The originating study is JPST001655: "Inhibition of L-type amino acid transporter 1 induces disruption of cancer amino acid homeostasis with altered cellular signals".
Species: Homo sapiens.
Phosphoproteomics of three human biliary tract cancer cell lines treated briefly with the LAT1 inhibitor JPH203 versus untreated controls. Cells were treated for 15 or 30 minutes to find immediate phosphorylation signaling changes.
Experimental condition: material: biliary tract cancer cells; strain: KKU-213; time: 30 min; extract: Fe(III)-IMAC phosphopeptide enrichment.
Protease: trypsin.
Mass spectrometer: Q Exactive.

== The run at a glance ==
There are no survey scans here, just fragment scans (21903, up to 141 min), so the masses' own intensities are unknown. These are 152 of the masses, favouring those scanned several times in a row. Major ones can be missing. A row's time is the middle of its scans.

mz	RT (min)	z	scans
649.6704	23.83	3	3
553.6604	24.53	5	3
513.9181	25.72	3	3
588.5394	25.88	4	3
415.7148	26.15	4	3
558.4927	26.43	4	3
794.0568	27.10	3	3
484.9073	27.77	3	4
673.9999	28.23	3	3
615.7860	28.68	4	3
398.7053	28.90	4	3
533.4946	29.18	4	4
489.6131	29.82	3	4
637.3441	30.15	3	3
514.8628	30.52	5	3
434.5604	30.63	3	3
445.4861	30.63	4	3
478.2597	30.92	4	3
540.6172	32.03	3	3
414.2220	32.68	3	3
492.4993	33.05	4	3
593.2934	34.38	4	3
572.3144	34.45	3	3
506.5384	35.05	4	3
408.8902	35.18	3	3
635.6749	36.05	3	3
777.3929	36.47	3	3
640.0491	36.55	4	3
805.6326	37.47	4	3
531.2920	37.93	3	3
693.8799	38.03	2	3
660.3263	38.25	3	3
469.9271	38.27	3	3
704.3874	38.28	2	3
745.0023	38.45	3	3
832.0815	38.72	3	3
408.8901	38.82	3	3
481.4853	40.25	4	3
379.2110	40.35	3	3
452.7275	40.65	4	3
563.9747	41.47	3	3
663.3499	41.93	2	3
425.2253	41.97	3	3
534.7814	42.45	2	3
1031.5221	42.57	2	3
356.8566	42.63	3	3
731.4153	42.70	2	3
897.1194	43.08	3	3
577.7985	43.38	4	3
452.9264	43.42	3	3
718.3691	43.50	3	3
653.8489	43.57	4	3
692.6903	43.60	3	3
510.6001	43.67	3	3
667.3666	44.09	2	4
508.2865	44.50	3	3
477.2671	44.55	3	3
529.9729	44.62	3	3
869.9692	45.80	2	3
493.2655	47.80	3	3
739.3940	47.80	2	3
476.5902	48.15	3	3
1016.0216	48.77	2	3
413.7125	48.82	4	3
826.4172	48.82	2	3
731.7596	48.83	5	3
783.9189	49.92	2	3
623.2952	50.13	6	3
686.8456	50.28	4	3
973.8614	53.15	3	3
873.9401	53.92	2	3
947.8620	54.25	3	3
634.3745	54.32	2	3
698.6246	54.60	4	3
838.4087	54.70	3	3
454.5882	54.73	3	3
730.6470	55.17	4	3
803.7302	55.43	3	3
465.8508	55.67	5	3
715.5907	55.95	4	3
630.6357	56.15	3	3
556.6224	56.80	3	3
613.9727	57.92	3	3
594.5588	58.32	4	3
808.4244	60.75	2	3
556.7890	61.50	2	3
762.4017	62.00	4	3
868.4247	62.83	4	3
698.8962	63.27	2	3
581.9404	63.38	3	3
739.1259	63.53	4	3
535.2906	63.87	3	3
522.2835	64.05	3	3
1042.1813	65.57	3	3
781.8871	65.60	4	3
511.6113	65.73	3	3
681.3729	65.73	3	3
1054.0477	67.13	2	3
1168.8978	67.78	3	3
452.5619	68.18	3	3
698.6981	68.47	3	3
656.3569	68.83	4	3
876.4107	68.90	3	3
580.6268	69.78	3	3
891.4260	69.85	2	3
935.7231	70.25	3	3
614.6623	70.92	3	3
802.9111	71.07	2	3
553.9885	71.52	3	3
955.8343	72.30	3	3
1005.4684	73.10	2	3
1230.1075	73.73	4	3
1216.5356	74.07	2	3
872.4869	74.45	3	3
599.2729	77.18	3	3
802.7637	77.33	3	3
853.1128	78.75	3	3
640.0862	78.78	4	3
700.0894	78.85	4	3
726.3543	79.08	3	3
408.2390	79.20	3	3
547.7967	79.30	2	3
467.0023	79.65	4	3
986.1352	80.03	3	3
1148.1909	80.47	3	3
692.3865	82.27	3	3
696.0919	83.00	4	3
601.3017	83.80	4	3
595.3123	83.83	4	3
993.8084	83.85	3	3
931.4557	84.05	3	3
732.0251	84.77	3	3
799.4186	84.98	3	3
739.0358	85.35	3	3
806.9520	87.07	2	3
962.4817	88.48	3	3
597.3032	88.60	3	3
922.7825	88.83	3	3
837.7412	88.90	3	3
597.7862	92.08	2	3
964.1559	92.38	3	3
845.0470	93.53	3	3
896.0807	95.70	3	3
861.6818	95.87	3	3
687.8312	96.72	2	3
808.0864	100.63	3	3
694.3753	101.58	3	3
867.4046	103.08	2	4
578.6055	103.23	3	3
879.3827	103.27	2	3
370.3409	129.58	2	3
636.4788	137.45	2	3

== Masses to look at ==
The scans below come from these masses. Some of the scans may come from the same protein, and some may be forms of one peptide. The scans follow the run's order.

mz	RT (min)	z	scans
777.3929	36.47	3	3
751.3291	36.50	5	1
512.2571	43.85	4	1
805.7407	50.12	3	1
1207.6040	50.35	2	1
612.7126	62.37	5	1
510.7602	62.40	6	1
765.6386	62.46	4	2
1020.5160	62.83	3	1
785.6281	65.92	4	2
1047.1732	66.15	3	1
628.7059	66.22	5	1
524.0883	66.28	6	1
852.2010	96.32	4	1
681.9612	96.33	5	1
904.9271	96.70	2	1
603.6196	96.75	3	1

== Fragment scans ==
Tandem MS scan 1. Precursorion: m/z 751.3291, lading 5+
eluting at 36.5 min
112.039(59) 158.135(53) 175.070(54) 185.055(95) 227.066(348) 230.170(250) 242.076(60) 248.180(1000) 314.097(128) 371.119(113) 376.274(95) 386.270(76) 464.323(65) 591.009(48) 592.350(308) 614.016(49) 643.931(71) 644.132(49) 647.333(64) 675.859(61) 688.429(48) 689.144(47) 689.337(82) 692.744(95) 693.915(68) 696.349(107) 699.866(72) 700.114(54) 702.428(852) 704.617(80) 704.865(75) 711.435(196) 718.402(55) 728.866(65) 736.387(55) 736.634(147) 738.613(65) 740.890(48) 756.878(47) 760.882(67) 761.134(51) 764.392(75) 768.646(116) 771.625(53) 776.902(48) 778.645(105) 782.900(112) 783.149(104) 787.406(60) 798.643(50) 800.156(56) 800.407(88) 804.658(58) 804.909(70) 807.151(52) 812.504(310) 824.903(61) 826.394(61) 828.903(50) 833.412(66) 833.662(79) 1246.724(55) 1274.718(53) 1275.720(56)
Assigned peaks: nothing assigned
Possible peptides: unknown

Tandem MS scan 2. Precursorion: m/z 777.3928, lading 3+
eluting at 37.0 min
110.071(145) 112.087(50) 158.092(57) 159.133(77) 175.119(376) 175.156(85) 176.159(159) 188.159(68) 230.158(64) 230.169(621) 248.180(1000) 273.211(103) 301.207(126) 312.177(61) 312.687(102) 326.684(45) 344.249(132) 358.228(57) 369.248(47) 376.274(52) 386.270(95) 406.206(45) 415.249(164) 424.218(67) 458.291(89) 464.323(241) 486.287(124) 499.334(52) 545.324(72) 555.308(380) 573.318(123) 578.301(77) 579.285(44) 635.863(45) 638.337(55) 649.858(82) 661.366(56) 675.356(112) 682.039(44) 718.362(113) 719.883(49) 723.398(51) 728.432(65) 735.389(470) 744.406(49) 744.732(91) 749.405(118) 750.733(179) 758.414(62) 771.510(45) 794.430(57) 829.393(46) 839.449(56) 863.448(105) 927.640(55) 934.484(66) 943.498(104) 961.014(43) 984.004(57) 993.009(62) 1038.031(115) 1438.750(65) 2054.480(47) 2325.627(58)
Assigned peaks: nothing assigned
Possible peptides: unknown

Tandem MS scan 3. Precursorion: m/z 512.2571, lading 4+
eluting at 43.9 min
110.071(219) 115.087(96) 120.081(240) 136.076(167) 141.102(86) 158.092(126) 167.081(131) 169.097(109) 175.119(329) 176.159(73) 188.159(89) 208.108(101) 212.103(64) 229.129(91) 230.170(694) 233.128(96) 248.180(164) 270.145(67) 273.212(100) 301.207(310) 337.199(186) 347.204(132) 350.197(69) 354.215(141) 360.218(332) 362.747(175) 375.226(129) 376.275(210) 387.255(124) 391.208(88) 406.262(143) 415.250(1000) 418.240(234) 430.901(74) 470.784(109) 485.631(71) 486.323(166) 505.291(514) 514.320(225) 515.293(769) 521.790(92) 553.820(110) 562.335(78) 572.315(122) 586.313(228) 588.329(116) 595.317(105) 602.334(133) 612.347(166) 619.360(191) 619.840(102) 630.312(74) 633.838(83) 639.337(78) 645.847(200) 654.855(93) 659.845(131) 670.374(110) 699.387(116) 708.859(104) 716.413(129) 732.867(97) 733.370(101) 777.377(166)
Assigned peaks: imm H 110.071, imm F 120.081, y1-NH3 158.092, y1 175.119, y2-NH3 229.129, whole tag 230.170, int PAT 270.145, a1 273.212, b1 301.207, y3 347.204, a2 387.255, b2 415.250, y4 418.240, a3 486.323, b3 514.320, y5 515.293, y6-NH3 595.317, y6 612.347, b5-H3PO4 670.374
Possible peptides: {"(+229.16)-ANVSS(+79.97)PHREFPPATAR": "medium, 80%", "(+229.16)-ANVS(+79.97)SPHREFPPATAR": "very low, 20%"}
Localization is not certain.

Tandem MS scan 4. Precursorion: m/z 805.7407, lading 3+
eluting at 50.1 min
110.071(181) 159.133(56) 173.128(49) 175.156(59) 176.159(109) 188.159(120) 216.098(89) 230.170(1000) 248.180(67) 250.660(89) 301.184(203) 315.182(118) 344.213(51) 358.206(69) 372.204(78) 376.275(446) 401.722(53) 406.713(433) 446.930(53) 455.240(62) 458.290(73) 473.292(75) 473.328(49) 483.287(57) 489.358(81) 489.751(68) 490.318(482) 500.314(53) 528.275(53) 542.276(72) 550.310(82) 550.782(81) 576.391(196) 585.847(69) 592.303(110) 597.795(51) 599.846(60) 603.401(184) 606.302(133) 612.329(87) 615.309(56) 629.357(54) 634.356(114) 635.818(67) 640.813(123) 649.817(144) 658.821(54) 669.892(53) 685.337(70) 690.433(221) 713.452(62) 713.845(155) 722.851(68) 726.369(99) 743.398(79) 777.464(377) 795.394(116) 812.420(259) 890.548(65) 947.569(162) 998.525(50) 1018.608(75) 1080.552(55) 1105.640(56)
Assigned peaks: int SQ 216.098, whole tag 230.170, b2^2+ 250.660, b3^2+ 315.182, b1 344.213, b4^2+ 372.204, y1 376.275, b5-H3PO4^2+ 406.713, b6-H3PO4^2+ 455.240, y2-NH3 473.292, b2-NH3 483.287, y2 490.318, b2 500.314, b8-H3PO4^2+ 542.276, y3 603.401, b9-H3PO4^2+ 606.302, b3-NH3 612.329, b3 629.357, b10-H3PO4^2+ 649.817, b11-H3PO4^2+ 685.337, y4 690.433, b12-H3PO4^2+ 713.845, b4-NH3 726.369, b4 743.398, y5 777.464, b5-H3PO4 812.420, y6 890.548, y7 947.569, y8 1018.608, y9 1105.640
Possible peptides: {"(+229.16)-NRENS(+79.97)PSSQSAGLSSINK(+229.16) picked at isotope +1": "high, 99%"}

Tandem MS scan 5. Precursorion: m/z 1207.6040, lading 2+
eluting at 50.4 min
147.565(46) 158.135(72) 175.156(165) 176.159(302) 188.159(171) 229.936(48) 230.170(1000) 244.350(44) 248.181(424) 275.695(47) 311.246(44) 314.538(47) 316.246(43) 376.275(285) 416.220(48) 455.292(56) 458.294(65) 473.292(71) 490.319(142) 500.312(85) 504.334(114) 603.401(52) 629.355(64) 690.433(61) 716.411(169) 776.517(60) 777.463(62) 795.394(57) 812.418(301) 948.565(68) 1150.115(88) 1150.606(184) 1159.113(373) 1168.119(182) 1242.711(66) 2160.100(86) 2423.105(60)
Assigned peaks: whole tag 230.170, y1 376.275, y2-NH3 473.292, y2 490.319, b2 500.312, y3 603.401, b3 629.355, y4 690.433, y5 777.463, b5-H3PO4 812.418
Possible peptides: {"(+229.16)-NRENS(+79.97)PSSQSAGLSSINK(+229.16)": "medium, 65%", "(+229.16)-NRENSPSS(+79.97)QSAGLSSINK(+229.16)": "very low, 10%", "(+229.16)-NRENSPS(+79.97)SQSAGLSSINK(+229.16)": "very low, 5%", "(+229.16)-NRENSPSSQS(+79.97)AGLSSINK(+229.16)": "very low, 5%"}
Localization is not certain.

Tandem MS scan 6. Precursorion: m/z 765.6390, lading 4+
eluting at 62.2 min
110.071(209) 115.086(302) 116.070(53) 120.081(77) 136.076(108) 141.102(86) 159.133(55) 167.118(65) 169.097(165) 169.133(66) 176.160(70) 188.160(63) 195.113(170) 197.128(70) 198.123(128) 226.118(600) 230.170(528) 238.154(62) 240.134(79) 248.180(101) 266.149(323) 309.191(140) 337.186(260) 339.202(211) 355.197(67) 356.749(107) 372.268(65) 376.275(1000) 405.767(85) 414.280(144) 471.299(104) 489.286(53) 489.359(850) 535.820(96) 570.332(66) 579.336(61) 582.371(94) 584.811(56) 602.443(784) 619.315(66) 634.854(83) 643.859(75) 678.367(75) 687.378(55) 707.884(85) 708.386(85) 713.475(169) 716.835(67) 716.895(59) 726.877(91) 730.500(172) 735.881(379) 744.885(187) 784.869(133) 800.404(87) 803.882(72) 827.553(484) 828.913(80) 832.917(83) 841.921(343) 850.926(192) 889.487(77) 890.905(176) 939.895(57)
Assigned peaks: int PA-CO 141.102, int PP-CO 167.118, int PA 169.097, int PP 195.113, int PQ-CO 198.123, int PQ 226.118, whole tag 230.170, int PAA 240.134, int PPA 266.149, int PPAA 337.186, int PQL 339.202, b2^2+ 372.268, y1 376.275, y5-NH3^2+ 405.767, y5^2+ 414.280, b4-H3PO4^2+ 471.299, y2 489.359, b5-H3PO4^2+ 535.820, b6-H3PO4^2+ 579.336, y9^2+ 582.371, b5^2+ 584.811, y3 602.443, b6-H2O^2+ 619.315, b7-H3PO4^2+ 643.859, b8-H3PO4^2+ 687.378, y4-NH3 713.475, y4 730.500, b9-H3PO4^2+ 744.885, b9-H2O^2+ 784.869, y5 827.553, b11-H2O^2+ 939.895
Possible peptides: {"(+229.16)-K(+229.16)RES(+79.97)ESESDET(+79.97)PPAAPQLIK(+229.16)": "fairly high, 90%", "(+229.16)-K(+229.16)RES(+79.97)ESES(+79.97)DETPPAAPQLIK(+229.16)": "very low, 5%"}
Localization is not certain.

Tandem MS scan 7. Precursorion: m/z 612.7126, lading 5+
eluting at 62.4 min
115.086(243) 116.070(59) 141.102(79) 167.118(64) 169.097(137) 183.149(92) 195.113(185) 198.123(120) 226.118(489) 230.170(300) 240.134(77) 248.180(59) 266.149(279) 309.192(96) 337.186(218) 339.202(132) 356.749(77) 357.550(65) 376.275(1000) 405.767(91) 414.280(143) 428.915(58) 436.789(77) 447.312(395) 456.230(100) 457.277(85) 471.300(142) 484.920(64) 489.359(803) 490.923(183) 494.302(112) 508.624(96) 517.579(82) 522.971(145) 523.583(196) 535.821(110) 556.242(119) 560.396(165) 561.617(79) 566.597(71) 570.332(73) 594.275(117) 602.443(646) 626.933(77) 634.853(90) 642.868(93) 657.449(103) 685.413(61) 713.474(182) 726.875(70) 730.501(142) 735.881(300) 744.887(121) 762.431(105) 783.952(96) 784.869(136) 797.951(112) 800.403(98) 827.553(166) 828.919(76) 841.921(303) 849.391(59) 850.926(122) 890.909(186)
Assigned peaks: whole tag 230.170, int PAA 240.134, int PPA 266.149, int PPAA 337.186, int PQL 339.202, y1 376.275, y5-NH3^2+ 405.767, y5^2+ 414.280, b3^2+ 436.789, b4-H3PO4^2+ 471.300, y2 489.359, b5-H3PO4^2+ 535.821, b9^3+ 556.242, y3 602.443, y4-NH3 713.474, y4 730.501, b9-H3PO4^2+ 784.869, y5 827.553, b10-H3PO4^2+ 849.391
Possible peptides: {"(+229.16)-K(+229.16)RES(+79.97)ESES(+79.97)DETPPAAPQLIK(+229.16)": "low, 50%", "(+229.16)-K(+229.16)RES(+79.97)ES(+79.97)ESDETPPAAPQLIK(+229.16)": "low, 40%", "(+229.16)-K(+229.16)RES(+79.97)ESESDET(+79.97)PPAAPQLIK(+229.16)": "very low, 10%"}
Localization is not certain.

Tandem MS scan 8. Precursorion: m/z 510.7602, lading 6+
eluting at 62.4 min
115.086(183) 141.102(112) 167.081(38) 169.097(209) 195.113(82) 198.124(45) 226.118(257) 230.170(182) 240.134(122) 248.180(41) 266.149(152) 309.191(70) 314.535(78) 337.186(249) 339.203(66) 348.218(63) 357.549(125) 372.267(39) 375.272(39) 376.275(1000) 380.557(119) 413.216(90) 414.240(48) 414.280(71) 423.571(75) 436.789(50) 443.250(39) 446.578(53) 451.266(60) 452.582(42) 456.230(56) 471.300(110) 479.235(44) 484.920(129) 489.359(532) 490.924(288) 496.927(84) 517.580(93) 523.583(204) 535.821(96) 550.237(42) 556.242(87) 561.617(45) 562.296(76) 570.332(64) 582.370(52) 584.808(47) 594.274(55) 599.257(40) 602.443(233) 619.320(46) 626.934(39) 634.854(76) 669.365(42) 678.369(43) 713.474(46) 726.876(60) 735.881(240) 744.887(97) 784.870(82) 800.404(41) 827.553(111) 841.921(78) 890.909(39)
The same neutral mass as scan 6, at another charge and at about the same time. A modification may sit on another residue here, which would move the fragments between the two sites. The peaks in common include that scan's b2^2+, b5^2+, y1, y2, y3, y5, y5^2+ and y9^2+.
Assigned peaks: whole tag 230.170, int PAA 240.134, int PPA 266.149, int PPAA 337.186, int PQL 339.203, b2^2+ 372.267, y1 376.275, y5^2+ 414.280, b3^2+ 436.789, b4-H3PO4^2+ 471.300, y2 489.359, b5-H3PO4^2+ 535.821, b9^3+ 556.242, int PPAAPQ 562.296, y9^2+ 582.370, b5^2+ 584.808, b10^3+ 599.257, y3 602.443, b6-H3PO4^2+ 619.320, y4-NH3 713.474, b9-H3PO4^2+ 784.870, y5 827.553
Possible peptides: {"(+229.16)-K(+229.16)RES(+79.97)ES(+79.97)ESDETPPAAPQLIK(+229.16)": "medium, 65%", "(+229.16)-K(+229.16)RES(+79.97)ESESDET(+79.97)PPAAPQLIK(+229.16)": "very low, 25%", "(+229.16)-K(+229.16)RES(+79.97)ESES(+79.97)DETPPAAPQLIK(+229.16)": "very low, 5%"}
Localization is not certain.

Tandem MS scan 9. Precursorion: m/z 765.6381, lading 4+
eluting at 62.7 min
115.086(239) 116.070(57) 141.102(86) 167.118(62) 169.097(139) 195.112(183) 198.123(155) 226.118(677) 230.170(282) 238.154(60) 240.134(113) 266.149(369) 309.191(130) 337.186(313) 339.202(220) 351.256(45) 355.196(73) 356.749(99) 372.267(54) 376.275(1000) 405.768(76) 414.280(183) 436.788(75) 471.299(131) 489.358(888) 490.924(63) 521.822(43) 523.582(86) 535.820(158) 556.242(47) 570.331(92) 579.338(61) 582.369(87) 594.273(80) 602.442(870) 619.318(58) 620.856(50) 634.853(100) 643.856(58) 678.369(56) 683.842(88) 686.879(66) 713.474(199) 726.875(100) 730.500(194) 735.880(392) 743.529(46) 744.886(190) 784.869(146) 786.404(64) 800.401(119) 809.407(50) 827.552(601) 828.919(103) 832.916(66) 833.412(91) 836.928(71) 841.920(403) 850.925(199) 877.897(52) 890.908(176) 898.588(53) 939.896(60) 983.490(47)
The same precursor as scan 6. Recurring here: scan 6's b2^2+, y1, y2, y3, y4, y5, y5^2+ and y9^2+.
Assigned peaks: int PA-CO 141.102, int PP-CO 167.118, int PA 169.097, int PP 195.112, int PQ-CO 198.123, int PQ 226.118, whole tag 230.170, int PAA 240.134, int PPA 266.149, int PPAA 337.186, int PQL 339.202, b2^2+ 372.267, y1 376.275, y5-NH3^2+ 405.768, y5^2+ 414.280, b3^2+ 436.788, b4-H3PO4^2+ 471.299, y2 489.358, b5-H3PO4^2+ 535.820, b6-H3PO4^2+ 579.338, y9^2+ 582.369, y3 602.442, b6-H2O^2+ 619.318, b7-H3PO4^2+ 643.856, b7-H2O^2+ 683.842, y4-NH3 713.474, y4 730.500, b2 743.529, b9-H3PO4^2+ 744.886, b9-H2O^2+ 784.869, y12-NH3^2+ 786.404, b10-H3PO4^2+ 809.407, y5 827.552, y6 898.588, b11-H2O^2+ 939.896
Possible peptides: {"(+229.16)-K(+229.16)RES(+79.97)ESESDET(+79.97)PPAAPQLIK(+229.16)": "fairly high, 90%"}

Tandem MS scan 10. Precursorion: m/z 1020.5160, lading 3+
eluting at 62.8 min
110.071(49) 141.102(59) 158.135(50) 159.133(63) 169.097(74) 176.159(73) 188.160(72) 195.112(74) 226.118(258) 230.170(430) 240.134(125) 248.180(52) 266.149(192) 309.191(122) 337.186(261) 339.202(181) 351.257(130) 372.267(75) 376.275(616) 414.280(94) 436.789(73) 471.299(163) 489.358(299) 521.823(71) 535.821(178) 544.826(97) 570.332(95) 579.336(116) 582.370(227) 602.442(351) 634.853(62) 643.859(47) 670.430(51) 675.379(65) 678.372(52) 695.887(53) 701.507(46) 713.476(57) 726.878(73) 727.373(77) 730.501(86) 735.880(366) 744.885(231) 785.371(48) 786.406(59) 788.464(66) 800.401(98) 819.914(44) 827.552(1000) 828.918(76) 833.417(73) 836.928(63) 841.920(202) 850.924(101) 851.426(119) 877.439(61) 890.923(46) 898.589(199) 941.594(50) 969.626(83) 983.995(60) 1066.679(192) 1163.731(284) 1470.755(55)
The same neutral mass as scan 6, in a different charge state. Shared peaks include that scan's b2^2+, y1, y2, y3, y4, y5, y5^2+ and y9^2+.
Assigned peaks: int PA-CO 141.102, int PA 169.097, int PP 195.112, int PQ 226.118, whole tag 230.170, int PAA 240.134, int PPA 266.149, int PPAA 337.186, int PQL 339.202, b2^2+ 372.267, y1 376.275, y5^2+ 414.280, b3^2+ 436.789, b4-H3PO4^2+ 471.299, y2 489.358, b5-H3PO4^2+ 535.821, b6-H3PO4^2+ 579.336, y9^2+ 582.370, y3 602.442, b7-H3PO4^2+ 643.859, y4-NH3 713.476, y4 730.501, b9-H3PO4^2+ 744.885, y5 827.552, y6 898.589, b4-H3PO4 941.594, y7 969.626, y8 1066.679, y9 1163.731
Possible peptides: {"(+229.16)-K(+229.16)RES(+79.97)ESESDET(+79.97)PPAAPQLIK(+229.16)": "fairly high, 95%"}

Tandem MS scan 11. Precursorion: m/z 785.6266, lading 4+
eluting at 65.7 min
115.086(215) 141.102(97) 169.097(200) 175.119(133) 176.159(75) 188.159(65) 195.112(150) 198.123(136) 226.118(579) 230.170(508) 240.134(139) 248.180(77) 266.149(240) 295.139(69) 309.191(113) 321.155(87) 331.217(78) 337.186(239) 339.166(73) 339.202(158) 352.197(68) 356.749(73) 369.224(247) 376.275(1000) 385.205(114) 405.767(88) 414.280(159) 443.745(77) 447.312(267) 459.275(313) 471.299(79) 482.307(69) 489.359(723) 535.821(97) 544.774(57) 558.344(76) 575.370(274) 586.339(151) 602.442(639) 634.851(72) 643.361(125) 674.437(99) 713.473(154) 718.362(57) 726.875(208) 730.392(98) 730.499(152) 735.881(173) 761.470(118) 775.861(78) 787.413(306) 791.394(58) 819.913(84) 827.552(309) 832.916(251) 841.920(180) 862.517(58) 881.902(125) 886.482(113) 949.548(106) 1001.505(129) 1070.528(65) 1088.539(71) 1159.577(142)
Assigned peaks: whole tag 230.170, int PAA 240.134, int PPA 266.149, int PPAA 337.186, int PQL 339.202, y1 376.275, y5-NH3^2+ 405.767, y5^2+ 414.280, b4-H3PO4^2+ 471.299, y2 489.359, b5-H3PO4^2+ 535.821, y3 602.442, y4-NH3 713.473, y4 730.499, y5 827.552
Possible peptides: {"(+229.16)-K(+229.16)RES(+79.97)ESES(+79.97)DET(+79.97)PPAAPQLIK(+229.16)": "low, 45%", "(+229.16)-K(+229.16)RES(+79.97)ES(+79.97)ESDET(+79.97)PPAAPQLIK(+229.16)": "very low, 25%", "(+229.16)-K(+229.16)RES(+79.97)ES(+79.97)ES(+79.97)DETPPAAPQLIK(+229.16)": "very low, 10%"}
Localization is not certain.

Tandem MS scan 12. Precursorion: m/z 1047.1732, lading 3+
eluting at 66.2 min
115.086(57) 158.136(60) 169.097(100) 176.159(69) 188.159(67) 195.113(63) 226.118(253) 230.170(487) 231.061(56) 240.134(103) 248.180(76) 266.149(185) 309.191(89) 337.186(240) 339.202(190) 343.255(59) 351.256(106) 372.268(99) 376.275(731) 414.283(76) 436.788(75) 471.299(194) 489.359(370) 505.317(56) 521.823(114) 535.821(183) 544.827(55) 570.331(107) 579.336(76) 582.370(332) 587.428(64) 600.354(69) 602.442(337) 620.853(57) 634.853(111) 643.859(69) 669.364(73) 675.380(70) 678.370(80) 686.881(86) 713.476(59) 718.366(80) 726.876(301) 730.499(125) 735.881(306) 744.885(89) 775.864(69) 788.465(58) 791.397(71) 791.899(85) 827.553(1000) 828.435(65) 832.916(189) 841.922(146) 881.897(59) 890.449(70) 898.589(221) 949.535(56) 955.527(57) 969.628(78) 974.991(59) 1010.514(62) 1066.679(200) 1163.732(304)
Compared with scan 6, this peptide measures about 79.97 Da heavier. The peaks in common include that scan's b2^2+, y1, y2, y3, y4, y5, y5^2+ and y9^2+.
Assigned peaks: int PA 169.097, int PP 195.113, int PQ 226.118, whole tag 230.170, int PAA 240.134, int PPA 266.149, int PPAA 337.186, int PQL 339.202, b2^2+ 372.268, y1 376.275, y5^2+ 414.283, b3^2+ 436.788, b4-H3PO4^2+ 471.299, y2 489.359, b5-H3PO4^2+ 535.821, b6-H3PO4^2+ 579.336, y9^2+ 582.370, b1 587.428, y3 602.442, b7-H3PO4^2+ 643.859, y4-NH3 713.476, y4 730.499, y5 827.553, y6 898.589, y7 969.628, y8 1066.679, y9 1163.732
Possible peptides: {"(+229.16)-K(+229.16)RES(+79.97)ESES(+79.97)DET(+79.97)PPAAPQLIK(+229.16)": "fairly high, 95%"}

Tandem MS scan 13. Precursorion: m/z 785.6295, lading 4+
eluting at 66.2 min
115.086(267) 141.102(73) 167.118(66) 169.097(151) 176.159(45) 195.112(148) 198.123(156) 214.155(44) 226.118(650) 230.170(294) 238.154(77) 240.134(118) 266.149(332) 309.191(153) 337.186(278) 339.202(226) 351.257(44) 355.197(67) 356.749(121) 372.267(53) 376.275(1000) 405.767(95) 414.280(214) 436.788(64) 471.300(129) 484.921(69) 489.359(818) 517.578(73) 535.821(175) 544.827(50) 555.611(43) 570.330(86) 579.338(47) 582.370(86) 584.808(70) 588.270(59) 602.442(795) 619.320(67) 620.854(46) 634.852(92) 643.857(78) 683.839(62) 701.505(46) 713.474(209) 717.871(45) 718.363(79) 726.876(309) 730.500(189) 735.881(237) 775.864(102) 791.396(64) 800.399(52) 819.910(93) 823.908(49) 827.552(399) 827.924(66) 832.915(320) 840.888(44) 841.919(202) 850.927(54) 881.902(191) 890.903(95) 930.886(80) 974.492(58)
The same neutral mass as scan 12, at another charge and at about the same time. The peaks in common include that scan's b3^2+, y1, y2, y3, y4, y5, y5^2+ and y9^2+.
Assigned peaks: int PA-CO 141.102, int PP-CO 167.118, int PA 169.097, int PP 195.112, int PQ-CO 198.123, int PQ 226.118, whole tag 230.170, int PAA 240.134, int PPA 266.149, int PPAA 337.186, int PQL 339.202, b2^2+ 372.267, y1 376.275, y5-NH3^2+ 405.767, y5^2+ 414.280, b3^2+ 436.788, b4-H3PO4^2+ 471.300, y2 489.359, b5-H3PO4^2+ 535.821, b6-H3PO4^2+ 579.338, y9^2+ 582.370, b5^2+ 584.808, y3 602.442, b6-H2O^2+ 619.320, b7-H3PO4^2+ 643.857, b7-H2O^2+ 683.839, y4-NH3 713.474, y4 730.500, y5 827.552
Possible peptides: {"(+229.16)-K(+229.16)RES(+79.97)ESES(+79.97)DET(+79.97)PPAAPQLIK(+229.16)": "low, 55%", "(+229.16)-K(+229.16)RES(+79.97)ES(+79.97)ESDET(+79.97)PPAAPQLIK(+229.16)": "very low, 30%", "(+229.16)-K(+229.16)RES(+79.97)ES(+79.97)ES(+79.97)DETPPAAPQLIK(+229.16)": "very low, 15%"}
Localization is not certain.

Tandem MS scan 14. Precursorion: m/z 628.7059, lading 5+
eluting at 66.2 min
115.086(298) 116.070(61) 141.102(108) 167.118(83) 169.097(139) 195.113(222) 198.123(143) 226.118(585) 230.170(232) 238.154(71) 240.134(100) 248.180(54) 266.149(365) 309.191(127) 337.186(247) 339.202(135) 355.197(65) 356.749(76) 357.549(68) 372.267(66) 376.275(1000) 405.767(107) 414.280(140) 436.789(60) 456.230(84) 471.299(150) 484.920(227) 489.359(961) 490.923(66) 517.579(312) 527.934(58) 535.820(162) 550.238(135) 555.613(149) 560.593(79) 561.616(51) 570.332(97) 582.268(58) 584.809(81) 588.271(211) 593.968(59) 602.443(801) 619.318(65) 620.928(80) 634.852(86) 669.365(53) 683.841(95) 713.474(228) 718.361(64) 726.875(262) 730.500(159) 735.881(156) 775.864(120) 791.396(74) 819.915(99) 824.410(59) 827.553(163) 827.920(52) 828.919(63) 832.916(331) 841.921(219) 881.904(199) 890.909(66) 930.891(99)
Same neutral mass as scan 12, in a different charge state and at about the same time. A modification may sit on another residue here, which would move the fragments between the two sites. The peaks in common include scan 12's b2^2+, b3^2+, y1, y2, y3, y4, y5 and y5^2+.
Assigned peaks: whole tag 230.170, int PAA 240.134, int PPA 266.149, int PPAA 337.186, int PQL 339.202, b2^2+ 372.267, y1 376.275, y5-NH3^2+ 405.767, y5^2+ 414.280, b3^2+ 436.789, b4-H3PO4^2+ 471.299, y2 489.359, b5-H3PO4^2+ 535.820, b5^2+ 584.809, y3 602.443, b6-H3PO4^2+ 619.318, b7-H3PO4^2+ 683.841, y4-NH3 713.474, y4 730.500, y5 827.553
Possible peptides: {"(+229.16)-K(+229.16)RES(+79.97)ES(+79.97)ESDET(+79.97)PPAAPQLIK(+229.16)": "medium, 70%", "(+229.16)-K(+229.16)RES(+79.97)ES(+79.97)ES(+79.97)DETPPAAPQLIK(+229.16)": "very low, 30%"}
Localization is not certain.

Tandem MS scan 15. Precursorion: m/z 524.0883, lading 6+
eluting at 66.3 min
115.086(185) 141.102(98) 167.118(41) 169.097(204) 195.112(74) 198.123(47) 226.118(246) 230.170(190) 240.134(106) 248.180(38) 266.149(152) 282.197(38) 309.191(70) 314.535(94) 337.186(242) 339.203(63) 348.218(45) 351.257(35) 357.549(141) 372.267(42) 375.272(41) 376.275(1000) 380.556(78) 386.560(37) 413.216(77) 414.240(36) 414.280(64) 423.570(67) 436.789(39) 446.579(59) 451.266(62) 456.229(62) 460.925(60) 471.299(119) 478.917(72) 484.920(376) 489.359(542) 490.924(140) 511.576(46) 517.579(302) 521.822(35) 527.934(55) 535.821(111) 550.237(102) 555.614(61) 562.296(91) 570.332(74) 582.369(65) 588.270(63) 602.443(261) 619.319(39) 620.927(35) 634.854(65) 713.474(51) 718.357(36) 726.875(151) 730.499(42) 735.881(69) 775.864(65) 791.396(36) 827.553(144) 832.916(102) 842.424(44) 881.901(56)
The same neutral mass as scan 12, in a different charge state and at about the same time. A modification may sit on another residue here, which would move the fragments between the two sites. Recurring here: scan 12's b3^2+, y1, y2, y3, y4, y5, y5^2+ and y9^2+.
Assigned peaks: whole tag 230.170, int PAA 240.134, int PPA 266.149, int PPAA 337.186, int PQL 339.203, b2^2+ 372.267, y1 376.275, y5^2+ 414.280, b3^2+ 436.789, b4-H3PO4^2+ 471.299, y2 489.359, b5-H3PO4^2+ 535.821, int PPAAPQ 562.296, y9^2+ 582.369, y3 602.443, b6-H3PO4^2+ 619.319, y4-NH3 713.474, y4 730.499, y5 827.553
Possible peptides: {"(+229.16)-K(+229.16)RES(+79.97)ES(+79.97)ESDET(+79.97)PPAAPQLIK(+229.16)": "low, 60%", "(+229.16)-K(+229.16)RES(+79.97)ES(+79.97)ES(+79.97)DETPPAAPQLIK(+229.16)": "very low, 20%", "(+229.16)-K(+229.16)RES(+79.97)ESES(+79.97)DET(+79.97)PPAAPQLIK(+229.16)": "very low, 15%"}
Localization is not certain.

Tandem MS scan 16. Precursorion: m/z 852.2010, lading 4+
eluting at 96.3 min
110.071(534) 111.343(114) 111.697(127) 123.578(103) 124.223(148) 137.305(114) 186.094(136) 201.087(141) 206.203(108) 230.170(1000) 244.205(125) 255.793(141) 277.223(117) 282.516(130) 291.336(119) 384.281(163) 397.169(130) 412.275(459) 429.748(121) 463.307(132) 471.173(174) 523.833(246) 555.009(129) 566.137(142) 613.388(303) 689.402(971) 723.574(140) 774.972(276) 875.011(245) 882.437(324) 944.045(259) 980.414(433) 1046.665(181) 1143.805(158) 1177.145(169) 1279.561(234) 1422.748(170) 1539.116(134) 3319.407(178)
Assigned peaks: imm H 110.071, int AE 201.087, whole tag 230.170, b1 397.169, b2-H3PO4 412.275, y2 463.307, int PEED 471.173, y5^2+ 523.833, y4 689.402, y9^2+ 774.972, y11^2+ 875.011, b6-H3PO4 882.437, b6 980.414, y5 1046.665, b9 1279.561
Possible peptides: {"(+229.16)-S(+79.97)LPEEDVAEIQHAEEFLIK(+229.16)PESK(+229.16)": "fairly high, 90%"}

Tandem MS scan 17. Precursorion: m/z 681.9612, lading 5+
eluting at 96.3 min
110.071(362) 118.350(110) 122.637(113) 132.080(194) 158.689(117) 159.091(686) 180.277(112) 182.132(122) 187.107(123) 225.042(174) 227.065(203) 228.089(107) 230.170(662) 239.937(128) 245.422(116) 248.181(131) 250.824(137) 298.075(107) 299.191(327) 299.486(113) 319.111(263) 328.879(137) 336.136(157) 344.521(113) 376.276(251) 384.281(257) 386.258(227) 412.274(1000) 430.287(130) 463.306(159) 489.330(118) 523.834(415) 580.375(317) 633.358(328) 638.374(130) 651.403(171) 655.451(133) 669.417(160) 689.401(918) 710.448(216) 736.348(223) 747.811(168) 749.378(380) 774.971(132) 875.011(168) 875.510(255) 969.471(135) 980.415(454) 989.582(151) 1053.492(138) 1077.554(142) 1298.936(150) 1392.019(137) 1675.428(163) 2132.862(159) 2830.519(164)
The same neutral mass as scan 16, at another charge and at about the same time. Shared peaks include that scan's b6, y2, y4, y5^2+, y9^2+ and y11^2+.
Assigned peaks: imm H 110.071, whole tag 230.170, y1 376.276, b2-H3PO4 412.274, y2 463.306, y5^2+ 523.834, y6^2+ 580.375, b4-H3PO4 638.374, y4 689.401, y8^2+ 710.448, b4 736.348, y9^2+ 774.971, y11^2+ 875.011, y11^2+ isotope 875.510, b6 980.415
Possible peptides: {"(+229.16)-S(+79.97)LPEEDVAEIQHAEEFLIK(+229.16)PESK(+229.16)": "high, 99%"}

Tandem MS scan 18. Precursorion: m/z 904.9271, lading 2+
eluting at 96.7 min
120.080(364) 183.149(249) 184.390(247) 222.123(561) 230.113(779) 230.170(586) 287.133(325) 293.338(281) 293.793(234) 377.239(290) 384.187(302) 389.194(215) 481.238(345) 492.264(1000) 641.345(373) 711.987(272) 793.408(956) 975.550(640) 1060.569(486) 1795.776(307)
Assigned peaks: imm F 120.080, y2 230.113, whole tag 230.170, y3 287.133, b1 377.239, y4 384.187, y5 481.238, b2 492.264, b5 793.408, b8 1060.569
Possible peptides: {"(+229.16)-FDPFGPIGTS(+79.97)PPGPN": "high, 98%"}

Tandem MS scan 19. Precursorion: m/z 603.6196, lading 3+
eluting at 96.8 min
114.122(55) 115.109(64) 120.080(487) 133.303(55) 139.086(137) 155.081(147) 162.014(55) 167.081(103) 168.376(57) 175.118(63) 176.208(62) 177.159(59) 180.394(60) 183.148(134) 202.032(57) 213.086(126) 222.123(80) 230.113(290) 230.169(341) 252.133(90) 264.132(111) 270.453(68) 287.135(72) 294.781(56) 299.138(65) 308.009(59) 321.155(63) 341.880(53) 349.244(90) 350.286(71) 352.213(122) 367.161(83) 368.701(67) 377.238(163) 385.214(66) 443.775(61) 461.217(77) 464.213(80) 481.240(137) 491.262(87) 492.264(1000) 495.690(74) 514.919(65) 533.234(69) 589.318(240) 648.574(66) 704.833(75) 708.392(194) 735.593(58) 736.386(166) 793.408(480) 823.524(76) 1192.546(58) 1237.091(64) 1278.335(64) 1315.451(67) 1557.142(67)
The same neutral mass as scan 18, in a different charge state and at about the same time. Recurring here: that scan's b1, b2, b5, y2, y3 and y5.
Assigned peaks: imm F 120.080, int GP 155.081, y2-NH3 213.086, y2 230.113, whole tag 230.169, int PPG 252.133, y3 287.135, a1 349.244, y4-NH3 367.161, b1 377.238, y5-NH3 464.213, y5 481.240, b2 492.264, b3 589.318, a4 708.392, b4 736.386, b5 793.408
Possible peptides: {"(+229.16)-FDPFGPIGTS(+79.97)PPGPN": "fairly high, 85%", "(+229.16)-FDPFGPIGT(+79.97)SPPGPN": "very low, 15%"}
Localization is not certain.

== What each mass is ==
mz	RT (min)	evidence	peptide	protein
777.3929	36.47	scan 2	unknown	-
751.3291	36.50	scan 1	unknown	-
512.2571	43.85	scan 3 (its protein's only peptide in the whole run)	(+229.16)-ANVSS(+79.97)PHREFPPATAR (site uncertain)	PSMF1 (rests on one peptide)
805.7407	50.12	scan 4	(+229.16)-NRENS(+79.97)PSSQSAGLSSINK(+229.16) picked at isotope +1	ZNF106
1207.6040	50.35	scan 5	(+229.16)-NRENS(+79.97)PSSQSAGLSSINK(+229.16) (site uncertain)	ZNF106
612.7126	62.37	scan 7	(+229.16)-K(+229.16)RES(+79.97)ESES(+79.97)DETPPAAPQLIK(+229.16) (site uncertain)	DKC1
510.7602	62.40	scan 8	(+229.16)-K(+229.16)RES(+79.97)ES(+79.97)ESDETPPAAPQLIK(+229.16) (site uncertain)	DKC1
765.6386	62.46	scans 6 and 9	(+229.16)-K(+229.16)RES(+79.97)ESESDET(+79.97)PPAAPQLIK(+229.16)	DKC1
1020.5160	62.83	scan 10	(+229.16)-K(+229.16)RES(+79.97)ESESDET(+79.97)PPAAPQLIK(+229.16)	DKC1
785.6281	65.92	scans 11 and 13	(+229.16)-K(+229.16)RES(+79.97)ESES(+79.97)DET(+79.97)PPAAPQLIK(+229.16) (site uncertain)	DKC1
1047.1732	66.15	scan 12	(+229.16)-K(+229.16)RES(+79.97)ESES(+79.97)DET(+79.97)PPAAPQLIK(+229.16)	DKC1
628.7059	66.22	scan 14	(+229.16)-K(+229.16)RES(+79.97)ES(+79.97)ESDET(+79.97)PPAAPQLIK(+229.16) (site uncertain)	DKC1
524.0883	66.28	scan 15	(+229.16)-K(+229.16)RES(+79.97)ES(+79.97)ESDET(+79.97)PPAAPQLIK(+229.16) (site uncertain)	DKC1
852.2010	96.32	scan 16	(+229.16)-S(+79.97)LPEEDVAEIQHAEEFLIK(+229.16)PESK(+229.16)	DKC1
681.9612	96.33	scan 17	(+229.16)-S(+79.97)LPEEDVAEIQHAEEFLIK(+229.16)PESK(+229.16)	DKC1
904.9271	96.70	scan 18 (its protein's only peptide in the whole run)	(+229.16)-FDPFGPIGTS(+79.97)PPGPN	PSMF1 (rests on one peptide)
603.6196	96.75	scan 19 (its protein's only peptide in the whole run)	(+229.16)-FDPFGPIGTS(+79.97)PPGPN (site uncertain)	PSMF1 (rests on one peptide)

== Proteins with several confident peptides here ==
- Scans 3, 18 and 19: 2 peptides of Proteasome inhibitor PI31 subunit (PSMF1, Q92530). These scans cover residues 149-164 and 243-257 of its 271 residues.
- Scans 6, 7, 8, 9, 10, 11, 12, 13, 14, 15, 16 and 17: 2 peptides of H/ACA ribonucleoprotein complex subunit DKC1 (DKC1, O60832). These scans cover residues 21-43 and 448-467 of its 514 residues.